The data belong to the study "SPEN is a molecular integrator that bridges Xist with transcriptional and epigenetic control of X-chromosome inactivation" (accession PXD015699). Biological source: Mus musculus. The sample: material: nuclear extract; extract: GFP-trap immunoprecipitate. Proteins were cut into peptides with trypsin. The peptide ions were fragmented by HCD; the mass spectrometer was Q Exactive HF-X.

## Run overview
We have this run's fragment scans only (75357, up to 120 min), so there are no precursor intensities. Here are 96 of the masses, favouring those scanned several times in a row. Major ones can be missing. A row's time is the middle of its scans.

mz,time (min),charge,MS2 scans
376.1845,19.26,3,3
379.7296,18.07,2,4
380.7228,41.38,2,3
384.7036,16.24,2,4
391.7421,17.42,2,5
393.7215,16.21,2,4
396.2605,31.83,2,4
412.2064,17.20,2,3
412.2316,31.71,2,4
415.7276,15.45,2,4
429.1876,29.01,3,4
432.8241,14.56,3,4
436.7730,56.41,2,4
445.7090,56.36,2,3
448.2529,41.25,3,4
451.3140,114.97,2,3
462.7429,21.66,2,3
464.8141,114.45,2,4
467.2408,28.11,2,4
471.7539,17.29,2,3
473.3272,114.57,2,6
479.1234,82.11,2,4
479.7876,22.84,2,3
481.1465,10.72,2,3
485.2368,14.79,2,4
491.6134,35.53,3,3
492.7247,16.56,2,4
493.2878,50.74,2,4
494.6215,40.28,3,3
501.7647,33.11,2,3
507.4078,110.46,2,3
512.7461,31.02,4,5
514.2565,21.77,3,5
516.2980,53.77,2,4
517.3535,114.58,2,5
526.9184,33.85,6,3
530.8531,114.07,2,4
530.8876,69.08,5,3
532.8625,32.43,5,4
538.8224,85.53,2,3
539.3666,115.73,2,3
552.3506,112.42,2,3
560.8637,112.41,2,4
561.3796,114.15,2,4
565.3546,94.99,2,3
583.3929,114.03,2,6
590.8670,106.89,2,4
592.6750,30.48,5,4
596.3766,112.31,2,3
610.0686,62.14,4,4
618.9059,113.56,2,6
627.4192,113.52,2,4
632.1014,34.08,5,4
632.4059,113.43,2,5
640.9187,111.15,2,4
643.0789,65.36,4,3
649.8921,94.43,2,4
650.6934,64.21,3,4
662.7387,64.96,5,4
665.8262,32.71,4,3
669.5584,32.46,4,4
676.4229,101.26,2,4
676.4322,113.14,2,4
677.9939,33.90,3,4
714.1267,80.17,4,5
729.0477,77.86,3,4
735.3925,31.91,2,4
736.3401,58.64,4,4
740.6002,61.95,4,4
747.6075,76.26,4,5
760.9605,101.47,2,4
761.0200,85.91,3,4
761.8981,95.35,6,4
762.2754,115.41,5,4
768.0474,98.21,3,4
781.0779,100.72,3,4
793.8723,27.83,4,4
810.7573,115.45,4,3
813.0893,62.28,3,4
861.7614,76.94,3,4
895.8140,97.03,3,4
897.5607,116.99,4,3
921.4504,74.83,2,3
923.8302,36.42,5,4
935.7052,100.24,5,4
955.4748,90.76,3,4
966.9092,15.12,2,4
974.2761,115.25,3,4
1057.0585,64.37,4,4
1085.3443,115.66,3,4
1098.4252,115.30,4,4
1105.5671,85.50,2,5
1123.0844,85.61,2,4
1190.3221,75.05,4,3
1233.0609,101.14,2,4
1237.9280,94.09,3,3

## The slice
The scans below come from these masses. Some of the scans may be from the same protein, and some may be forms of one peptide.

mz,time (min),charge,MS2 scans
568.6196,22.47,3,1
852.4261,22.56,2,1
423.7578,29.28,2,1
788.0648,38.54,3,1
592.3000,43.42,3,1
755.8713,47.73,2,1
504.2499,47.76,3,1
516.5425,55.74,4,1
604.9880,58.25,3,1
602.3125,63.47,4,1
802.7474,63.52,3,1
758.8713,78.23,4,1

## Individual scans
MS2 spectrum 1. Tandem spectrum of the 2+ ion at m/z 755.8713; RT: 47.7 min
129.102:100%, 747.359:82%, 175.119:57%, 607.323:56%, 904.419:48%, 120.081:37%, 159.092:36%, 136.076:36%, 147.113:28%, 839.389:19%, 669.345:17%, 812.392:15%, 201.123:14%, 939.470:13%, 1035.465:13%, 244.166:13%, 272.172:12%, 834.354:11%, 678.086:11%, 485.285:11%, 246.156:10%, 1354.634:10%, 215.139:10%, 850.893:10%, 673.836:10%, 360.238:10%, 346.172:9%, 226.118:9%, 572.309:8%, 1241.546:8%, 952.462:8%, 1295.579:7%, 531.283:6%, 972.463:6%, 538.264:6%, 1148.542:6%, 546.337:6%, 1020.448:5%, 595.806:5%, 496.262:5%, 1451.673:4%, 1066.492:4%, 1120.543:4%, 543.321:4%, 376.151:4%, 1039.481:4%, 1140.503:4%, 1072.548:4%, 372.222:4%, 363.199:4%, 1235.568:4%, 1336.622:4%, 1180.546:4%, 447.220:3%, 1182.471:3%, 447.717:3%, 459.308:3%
Peak assignments: y(1) at 175.119; y(3)-NH3 at 346.172; y(3) at 363.199; b(5) at 543.321; y(5) at 607.323; prec-NH3²⁺ at 747.359; b(8) at 904.419; b(9) at 1035.465; a(10) at 1120.543; y(10) at 1140.503; b(10) at 1148.542; b(11) at 1235.568; y(11) at 1241.546; b(12) at 1336.622; y(12) at 1354.634
Candidate sequences:
- RITATMDDMLSTR (0.99)
Protein: AT-rich interactive domain-containing protein 1A (Arid1a, A2BH40)

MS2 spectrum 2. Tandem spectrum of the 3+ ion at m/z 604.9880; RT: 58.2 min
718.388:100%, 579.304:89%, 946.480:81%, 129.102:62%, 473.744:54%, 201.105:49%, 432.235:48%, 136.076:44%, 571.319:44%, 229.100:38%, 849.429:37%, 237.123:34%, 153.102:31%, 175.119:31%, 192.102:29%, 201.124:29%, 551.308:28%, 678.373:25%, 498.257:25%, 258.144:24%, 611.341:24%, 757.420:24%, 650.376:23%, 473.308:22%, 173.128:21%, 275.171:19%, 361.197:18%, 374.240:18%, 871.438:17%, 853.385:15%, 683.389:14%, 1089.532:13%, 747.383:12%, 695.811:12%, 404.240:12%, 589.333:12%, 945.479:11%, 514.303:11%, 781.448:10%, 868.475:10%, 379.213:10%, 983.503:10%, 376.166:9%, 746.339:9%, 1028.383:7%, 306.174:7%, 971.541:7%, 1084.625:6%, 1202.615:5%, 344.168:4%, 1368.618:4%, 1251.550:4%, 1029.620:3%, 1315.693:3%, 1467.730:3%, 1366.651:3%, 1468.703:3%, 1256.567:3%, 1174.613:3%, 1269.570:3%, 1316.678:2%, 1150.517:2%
Peak assignments: b(2)-H2O at 153.102; y(1) at 175.119; y(4)²⁺ at 306.174; y(2)-NH3 at 344.168; y(2) at 361.197; y(3) at 498.257; y(4) at 611.341; b(6) at 683.389; y(6) at 781.448; y(7) at 868.475; b(8) at 945.479; y(8) at 983.503; b(10) at 1089.532; a(11) at 1174.613; b(11) at 1202.615; b(12) at 1315.693
Candidate sequences:
- LGRVQEFDSGLLHWR (0.99)
Protein: AT-rich interactive domain-containing protein 1A (Arid1a, A2BH40)

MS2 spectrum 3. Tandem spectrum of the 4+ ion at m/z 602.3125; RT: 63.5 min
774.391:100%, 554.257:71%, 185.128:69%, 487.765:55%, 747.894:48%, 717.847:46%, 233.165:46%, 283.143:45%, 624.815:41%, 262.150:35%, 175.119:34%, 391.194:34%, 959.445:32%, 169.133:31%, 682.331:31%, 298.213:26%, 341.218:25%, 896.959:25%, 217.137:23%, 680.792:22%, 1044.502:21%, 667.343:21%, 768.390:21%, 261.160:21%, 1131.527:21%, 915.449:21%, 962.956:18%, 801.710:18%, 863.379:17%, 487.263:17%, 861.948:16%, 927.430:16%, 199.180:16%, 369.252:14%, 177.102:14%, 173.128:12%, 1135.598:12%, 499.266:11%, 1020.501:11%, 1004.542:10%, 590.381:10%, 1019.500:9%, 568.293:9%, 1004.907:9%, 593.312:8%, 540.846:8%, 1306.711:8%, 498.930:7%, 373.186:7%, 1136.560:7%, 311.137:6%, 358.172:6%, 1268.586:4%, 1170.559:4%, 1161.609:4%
Peak assignments: y(1) at 175.119; b(2) at 185.128; y(2) at 262.150; b(3) at 298.213; b(4) at 369.252; y(3)-H2O at 373.186; y(3) at 391.194; y(4) at 554.257; y(5) at 667.343; y(6) at 768.390; b(16)-NH3²⁺ at 861.948; y(14)²⁺ at 863.379; y(7) at 915.449; y(15)²⁺ at 927.430; y(16)²⁺ at 962.956; y(17)²⁺ at 1019.500; y(8) at 1044.502; y(9) at 1131.527; y(10) at 1268.586
Candidate sequences:
- ALLALAKVDENHSEFTLYESR (0.99)
Protein: AT-rich interactive domain-containing protein 1A (Arid1a, A2BH40)

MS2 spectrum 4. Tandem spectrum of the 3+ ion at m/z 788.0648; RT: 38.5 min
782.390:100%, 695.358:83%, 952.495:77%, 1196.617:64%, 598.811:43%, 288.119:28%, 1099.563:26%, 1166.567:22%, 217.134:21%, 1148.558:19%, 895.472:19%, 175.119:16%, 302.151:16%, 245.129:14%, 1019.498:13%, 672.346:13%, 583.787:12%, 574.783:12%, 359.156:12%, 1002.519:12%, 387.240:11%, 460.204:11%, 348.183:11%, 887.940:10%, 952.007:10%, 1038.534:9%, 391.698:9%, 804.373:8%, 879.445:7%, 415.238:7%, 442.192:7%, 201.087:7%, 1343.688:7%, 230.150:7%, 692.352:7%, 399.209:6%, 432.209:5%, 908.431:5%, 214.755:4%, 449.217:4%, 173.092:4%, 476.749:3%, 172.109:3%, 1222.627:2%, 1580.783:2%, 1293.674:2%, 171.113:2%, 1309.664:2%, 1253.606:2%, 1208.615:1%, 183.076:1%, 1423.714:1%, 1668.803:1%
Peak assignments: int. GI at 171.113; int. AT at 173.092; y(1) at 175.119; int. AE-H2O at 183.076; int. AE at 201.087; int. FP-CO at 217.134; int. TK at 230.150; int. FP at 245.129; b(3) at 288.119; int. PFG at 302.151; y(6)²⁺ at 348.183; b(4) at 359.156; y(7)²⁺ at 391.698; y(3) at 399.209; a(5) at 432.209; b(5)-H2O at 442.192; int. FPFG at 449.217; b(5) at 460.204; y(9)²⁺ at 476.749; b(11)-H2O²⁺ at 574.783; b(11)²⁺ at 583.787; y(11)²⁺ at 598.811; y(12)²⁺ at 672.346; y(6) at 695.358; y(7) at 782.390; b(8) at 804.373; y(16)²⁺ at 887.940; y(8) at 895.472; y(9) at 952.495; y(18)²⁺ at 1002.519; b(10) at 1019.498; y(10) at 1099.563; b(11)-H2O at 1148.558; b(11) at 1166.567; y(11) at 1196.617; y(12) at 1343.688; b(15) at 1580.783
Candidate sequences:
- SAEATKESSKFPFGISPAQSHR (0.99)
Protein: AT-rich interactive domain-containing protein 1A (Arid1a, A2BH40)

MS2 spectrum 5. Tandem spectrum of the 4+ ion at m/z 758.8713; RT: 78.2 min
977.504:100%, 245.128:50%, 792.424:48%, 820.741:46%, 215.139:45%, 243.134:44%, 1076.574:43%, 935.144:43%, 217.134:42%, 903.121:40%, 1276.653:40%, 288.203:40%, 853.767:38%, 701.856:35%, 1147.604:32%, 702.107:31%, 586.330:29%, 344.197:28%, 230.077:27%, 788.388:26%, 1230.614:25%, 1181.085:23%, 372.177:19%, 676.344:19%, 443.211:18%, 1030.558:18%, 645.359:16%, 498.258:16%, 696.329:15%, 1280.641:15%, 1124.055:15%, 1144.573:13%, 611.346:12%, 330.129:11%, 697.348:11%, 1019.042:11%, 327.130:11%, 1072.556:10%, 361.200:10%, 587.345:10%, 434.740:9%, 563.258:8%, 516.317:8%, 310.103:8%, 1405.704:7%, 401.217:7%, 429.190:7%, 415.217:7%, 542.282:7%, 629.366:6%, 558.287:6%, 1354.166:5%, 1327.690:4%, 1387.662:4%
Compared with scan 2, the neutral mass is about 1219.51 Da heavier. Shared peaks include scan 2's y(2), y(3) and y(4).
Peak assignments: b(2) at 230.077; b(3)-NH3 at 310.103; b(3) at 327.130; int. PFV at 344.197; y(2) at 361.200; y(7)²⁺ at 434.740; y(3) at 498.258; y(4) at 611.346; y(21)³⁺ at 820.741; y(22)³⁺ at 853.767; y(24)³⁺ at 935.144; y(20)²⁺ at 1181.085; y(21)²⁺ at 1230.614; y(11) at 1387.662
Candidate sequences:
- NDPFVVDCSDKLGRVQEFDSGLLHWR (0.90)
Protein: AT-rich interactive domain-containing protein 1A (Arid1a, A2BH40)

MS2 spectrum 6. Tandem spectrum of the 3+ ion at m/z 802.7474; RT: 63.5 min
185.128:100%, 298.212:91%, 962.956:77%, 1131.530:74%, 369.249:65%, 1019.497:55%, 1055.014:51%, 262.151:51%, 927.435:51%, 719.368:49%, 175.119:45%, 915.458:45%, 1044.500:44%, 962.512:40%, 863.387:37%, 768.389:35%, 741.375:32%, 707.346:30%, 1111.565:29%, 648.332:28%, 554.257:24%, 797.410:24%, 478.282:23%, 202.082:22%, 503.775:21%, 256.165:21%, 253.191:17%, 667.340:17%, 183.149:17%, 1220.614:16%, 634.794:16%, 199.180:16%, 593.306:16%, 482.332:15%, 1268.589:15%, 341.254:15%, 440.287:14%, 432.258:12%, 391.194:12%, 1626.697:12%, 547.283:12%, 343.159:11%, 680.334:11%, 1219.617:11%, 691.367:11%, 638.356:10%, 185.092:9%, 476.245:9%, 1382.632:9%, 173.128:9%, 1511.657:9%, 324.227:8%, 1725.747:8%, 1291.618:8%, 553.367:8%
The same neutral mass as scan 3, in a different charge state and at about the same time. Shared peaks include that scan's y(7), y(8), y(9), y(10), y(14)²⁺, y(15)²⁺, y(16)²⁺ and y(17)²⁺.
Peak assignments: y(1) at 175.119; b(2) at 185.128; int. ALA at 256.165; y(2) at 262.151; b(3) at 298.212; a(4) at 341.254; b(4) at 369.249; y(3) at 391.194; b(5) at 482.332; b(6) at 553.367; y(4) at 554.257; y(10)²⁺ at 634.794; b(12)²⁺ at 638.356; y(5) at 667.340; y(19)³⁺ at 741.375; y(6) at 768.389; y(14)²⁺ at 863.387; y(7) at 915.458; y(15)²⁺ at 927.435; y(16)²⁺ at 962.956; y(17)²⁺ at 1019.497; y(8) at 1044.500; y(18)²⁺ at 1055.014; y(19)²⁺ at 1111.565; y(9) at 1131.530; y(10) at 1268.589; y(11) at 1382.632; y(13) at 1626.697
Candidate sequences:
- ALLALAKVDENHSEFTLYESR (0.99)
Protein: AT-rich interactive domain-containing protein 1A (Arid1a, A2BH40)

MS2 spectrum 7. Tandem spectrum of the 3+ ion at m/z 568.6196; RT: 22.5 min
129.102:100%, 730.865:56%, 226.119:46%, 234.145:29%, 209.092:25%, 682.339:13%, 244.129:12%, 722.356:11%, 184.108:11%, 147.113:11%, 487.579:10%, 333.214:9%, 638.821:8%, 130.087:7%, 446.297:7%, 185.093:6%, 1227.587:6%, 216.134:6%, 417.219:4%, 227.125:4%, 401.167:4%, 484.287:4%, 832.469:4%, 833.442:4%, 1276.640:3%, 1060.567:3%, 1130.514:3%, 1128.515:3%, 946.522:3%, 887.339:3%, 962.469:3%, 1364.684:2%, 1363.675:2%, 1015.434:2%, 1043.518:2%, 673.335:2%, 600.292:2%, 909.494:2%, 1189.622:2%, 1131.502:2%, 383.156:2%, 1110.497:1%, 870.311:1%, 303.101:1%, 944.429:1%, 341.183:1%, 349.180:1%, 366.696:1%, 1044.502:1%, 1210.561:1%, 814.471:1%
Peak assignments: y(1)-H2O at 129.102; y(1)-NH3 at 130.087; y(1) at 147.113; int. PS at 185.093; a(2) at 216.134; b(2)-H2O at 226.119; y(2) at 234.145; b(2) at 244.129; y(3) at 333.214; b(3) at 341.183; int. PSSE at 401.167; y(4) at 446.297; y(13)³⁺ at 487.579; y(11)²⁺ at 638.821; y(12)-H2O²⁺ at 673.335; y(12)²⁺ at 682.339; y(13)-NH3²⁺ at 722.356; y(13)²⁺ at 730.865; y(7)-H2O at 814.471; y(8) at 946.522; y(9) at 1060.567; y(11) at 1276.640; y(12) at 1363.675; y(12) isotope at 1364.684
Candidate sequences:
- DKPSSENNEEKLVSK (0.99)
Protein: AT-rich interactive domain-containing protein 1A (Arid1a, A2BH40)

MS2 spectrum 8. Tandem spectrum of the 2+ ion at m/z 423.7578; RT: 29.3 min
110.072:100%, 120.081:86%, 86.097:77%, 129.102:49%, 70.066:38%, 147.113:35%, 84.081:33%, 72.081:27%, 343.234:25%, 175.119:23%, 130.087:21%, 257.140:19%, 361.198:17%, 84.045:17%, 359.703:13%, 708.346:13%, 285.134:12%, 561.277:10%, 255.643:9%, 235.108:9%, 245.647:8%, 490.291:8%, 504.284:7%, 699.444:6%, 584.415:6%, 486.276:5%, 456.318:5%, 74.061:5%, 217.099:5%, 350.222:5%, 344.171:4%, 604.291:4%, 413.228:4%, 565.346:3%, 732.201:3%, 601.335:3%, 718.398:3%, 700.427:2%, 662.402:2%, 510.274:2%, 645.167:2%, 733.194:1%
Peak assignments: imm. P at 70.066; imm. V at 72.081; imm. K-NH3 at 84.081; imm. L/I at 86.097; imm. F at 120.081; y(1)-H2O at 129.102; y(1)-NH3 at 130.087; y(1) at 147.113; a(2) at 235.108; y(3) at 343.234; y(6)²⁺ at 350.222; y(4) at 456.318; b(4)-H2O at 486.276; b(4) at 504.284; y(5) at 584.415; b(5) at 601.335; y(6) at 699.444
Candidate sequences:
- FDKLPVK (0.99)
Protein: AT-rich interactive domain-containing protein 1A (Arid1a, A2BH40)

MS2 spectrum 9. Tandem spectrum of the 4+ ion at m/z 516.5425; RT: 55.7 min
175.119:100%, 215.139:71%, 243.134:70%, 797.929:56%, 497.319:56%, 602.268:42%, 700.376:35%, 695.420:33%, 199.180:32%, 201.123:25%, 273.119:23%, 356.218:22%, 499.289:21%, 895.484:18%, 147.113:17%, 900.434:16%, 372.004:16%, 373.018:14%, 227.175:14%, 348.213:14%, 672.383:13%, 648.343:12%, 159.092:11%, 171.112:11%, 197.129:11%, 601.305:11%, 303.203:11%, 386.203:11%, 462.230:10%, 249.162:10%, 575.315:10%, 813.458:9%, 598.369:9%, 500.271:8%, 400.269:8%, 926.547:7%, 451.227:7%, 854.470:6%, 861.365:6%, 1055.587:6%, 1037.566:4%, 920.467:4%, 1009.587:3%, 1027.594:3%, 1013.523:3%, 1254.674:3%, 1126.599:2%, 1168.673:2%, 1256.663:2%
Peak assignments: y(1) at 147.113; int. VP at 197.129; int. LL-CO at 199.180; a(2) at 215.139; int. LL at 227.175; b(2) at 243.134; y(4)²⁺ at 249.162; y(6)²⁺ at 348.213; b(3) at 356.218; y(3) at 400.269; y(4) at 497.319; y(5) at 598.369; int. PSRPY at 601.305; y(6) at 695.420; int. PSRPYV at 700.376; y(14)²⁺ at 797.929; y(15)²⁺ at 854.470; y(8) at 895.484; b(10) at 1168.673; y(11) at 1254.674
Candidate sequences:
- IELLPSRPYVPCPTPPRK (0.99)
Protein: AT-rich interactive domain-containing protein 1A (Arid1a, A2BH40)

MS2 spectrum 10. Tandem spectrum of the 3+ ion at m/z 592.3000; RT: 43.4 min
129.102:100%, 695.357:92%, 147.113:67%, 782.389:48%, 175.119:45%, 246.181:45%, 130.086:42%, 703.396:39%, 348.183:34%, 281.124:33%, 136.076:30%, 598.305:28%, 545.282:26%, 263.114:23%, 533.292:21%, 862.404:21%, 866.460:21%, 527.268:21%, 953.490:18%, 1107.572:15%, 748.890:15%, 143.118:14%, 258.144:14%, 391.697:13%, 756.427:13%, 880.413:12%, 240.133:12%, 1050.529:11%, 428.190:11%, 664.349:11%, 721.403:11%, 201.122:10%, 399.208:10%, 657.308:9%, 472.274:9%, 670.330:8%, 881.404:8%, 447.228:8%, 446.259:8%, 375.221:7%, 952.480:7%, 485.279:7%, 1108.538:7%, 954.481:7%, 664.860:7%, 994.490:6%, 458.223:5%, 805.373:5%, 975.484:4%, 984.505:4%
Compared with scan 4, this peptide measures about 587.29 Da lighter. The peaks in common include that scan's y(1), y(3), y(6), y(6)²⁺, y(7), y(7)²⁺ and y(9).
Peak assignments: y(1) at 175.119; int. GIS-H2O at 240.133; int. GIS at 258.144; y(6)²⁺ at 348.183; y(7)²⁺ at 391.697; y(3) at 399.208; y(4) at 527.268; y(5) at 598.305; y(6) at 695.357; y(7) at 782.389; b(7)-H2O at 805.373; b(8)-H2O at 862.404; b(8) at 880.413; y(9) at 952.480; b(9)-H2O at 975.484
Candidate sequences:
- ESSKFPFGISPAQSHR (0.99)
Protein: AT-rich interactive domain-containing protein 1A (Arid1a, A2BH40)

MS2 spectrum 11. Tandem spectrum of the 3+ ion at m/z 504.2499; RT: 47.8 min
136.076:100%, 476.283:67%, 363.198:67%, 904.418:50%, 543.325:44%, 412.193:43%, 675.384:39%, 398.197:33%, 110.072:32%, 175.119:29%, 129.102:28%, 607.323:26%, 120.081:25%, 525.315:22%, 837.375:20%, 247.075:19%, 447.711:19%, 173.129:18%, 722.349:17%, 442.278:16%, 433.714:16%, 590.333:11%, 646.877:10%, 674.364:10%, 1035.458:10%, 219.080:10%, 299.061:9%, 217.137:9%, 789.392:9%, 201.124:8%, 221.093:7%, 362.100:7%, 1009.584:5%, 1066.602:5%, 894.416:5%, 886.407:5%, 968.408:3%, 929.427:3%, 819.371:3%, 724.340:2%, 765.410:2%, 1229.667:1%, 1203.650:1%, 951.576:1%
Same neutral mass as scan 1, at another charge and at about the same time. Shared peaks include that scan's b(5), b(8), b(9), y(1), y(3) and y(5).
Peak assignments: int. LS-CO at 173.129; y(1) at 175.119; int. LS at 201.124; int. MD-CO at 219.080; int. MD at 247.075; int. MDD at 362.100; y(3) at 363.198; b(4) at 442.278; y(4) at 476.283; b(5)-H2O at 525.315; b(5) at 543.325; y(5) at 607.323; b(6) at 674.364; y(6) at 722.349; b(7) at 789.392; y(7)-H2O at 819.371; y(7) at 837.375; b(8)-H2O at 886.407; b(8) at 904.418; y(8) at 968.408; b(9) at 1035.458
Candidate sequences:
- RITATMDDMLSTR (0.99)
Protein: AT-rich interactive domain-containing protein 1A (Arid1a, A2BH40)

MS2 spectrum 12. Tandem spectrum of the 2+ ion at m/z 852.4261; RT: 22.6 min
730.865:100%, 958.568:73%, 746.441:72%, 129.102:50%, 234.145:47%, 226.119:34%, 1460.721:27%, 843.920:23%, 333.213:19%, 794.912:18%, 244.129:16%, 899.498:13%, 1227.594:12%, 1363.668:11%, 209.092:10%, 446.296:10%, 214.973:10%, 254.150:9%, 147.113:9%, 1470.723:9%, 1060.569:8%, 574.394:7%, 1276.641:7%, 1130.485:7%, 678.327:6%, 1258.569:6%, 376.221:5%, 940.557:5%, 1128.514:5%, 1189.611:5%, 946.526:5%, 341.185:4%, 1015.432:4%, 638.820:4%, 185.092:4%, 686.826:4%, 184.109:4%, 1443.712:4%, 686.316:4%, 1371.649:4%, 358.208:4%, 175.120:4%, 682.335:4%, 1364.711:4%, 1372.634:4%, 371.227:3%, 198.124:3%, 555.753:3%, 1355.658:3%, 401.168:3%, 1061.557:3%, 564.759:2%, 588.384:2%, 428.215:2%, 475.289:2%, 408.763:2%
The same neutral mass as scan 7, at another charge and at about the same time. Shared peaks include that scan's y(4), y(8), y(9), y(11), y(11)²⁺, y(12), y(12)²⁺ and y(13)²⁺.
Peak assignments: y(1)-H2O at 129.102; y(1) at 147.113; int. PS at 185.092; b(2)-H2O at 226.119; y(2) at 234.145; b(2) at 244.129; y(3) at 333.213; b(3) at 341.185; int. EKL at 371.227; int. PSSE at 401.168; b(4) at 428.215; y(4) at 446.296; y(5) at 574.394; y(11)²⁺ at 638.820; y(12)²⁺ at 682.335; b(12)²⁺ at 686.316; y(13)²⁺ at 730.865; y(14)²⁺ at 794.912; prec-NH3²⁺ at 843.920; y(8) at 946.526; y(9) at 1060.569; y(10) at 1189.611; b(11) at 1258.569; y(11) at 1276.641; y(12) at 1363.668; b(12) at 1371.649; y(13)-NH3 at 1443.712; y(13) at 1460.721; b(13) at 1470.723
Candidate sequences:
- DKPSSENNEEKLVSK (0.99)
Protein: AT-rich interactive domain-containing protein 1A (Arid1a, A2BH40)

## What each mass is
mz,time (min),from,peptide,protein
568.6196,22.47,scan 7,DKPSSENNEEKLVSK,Arid1a
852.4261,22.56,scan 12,DKPSSENNEEKLVSK,Arid1a
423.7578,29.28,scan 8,FDKLPVK,Arid1a
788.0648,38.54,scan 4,SAEATKESSKFPFGISPAQSHR,Arid1a
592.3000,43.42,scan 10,ESSKFPFGISPAQSHR,Arid1a
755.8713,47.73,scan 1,RITATMDDMLSTR,Arid1a
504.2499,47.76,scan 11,RITATMDDMLSTR,Arid1a
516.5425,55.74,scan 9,IELLPSRPYVPCPTPPRK,Arid1a
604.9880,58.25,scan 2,LGRVQEFDSGLLHWR,Arid1a
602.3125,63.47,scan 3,ALLALAKVDENHSEFTLYESR,Arid1a
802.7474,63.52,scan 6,ALLALAKVDENHSEFTLYESR,Arid1a
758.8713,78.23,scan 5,NDPFVVDCSDKLGRVQEFDSGLLHWR,Arid1a

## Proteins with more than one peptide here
- Scans 1, 2, 3, 4, 5, 6, 7, 8, 9, 10, 11 and 12: 9 peptides of AT-rich interactive domain-containing protein 1A (Arid1a, A2BH40). These scans cover residues 1792-1813, 1818-1843, 1861-1878, 1904-1916, 1927-1948 and 2235-2255 of its 2283 residues.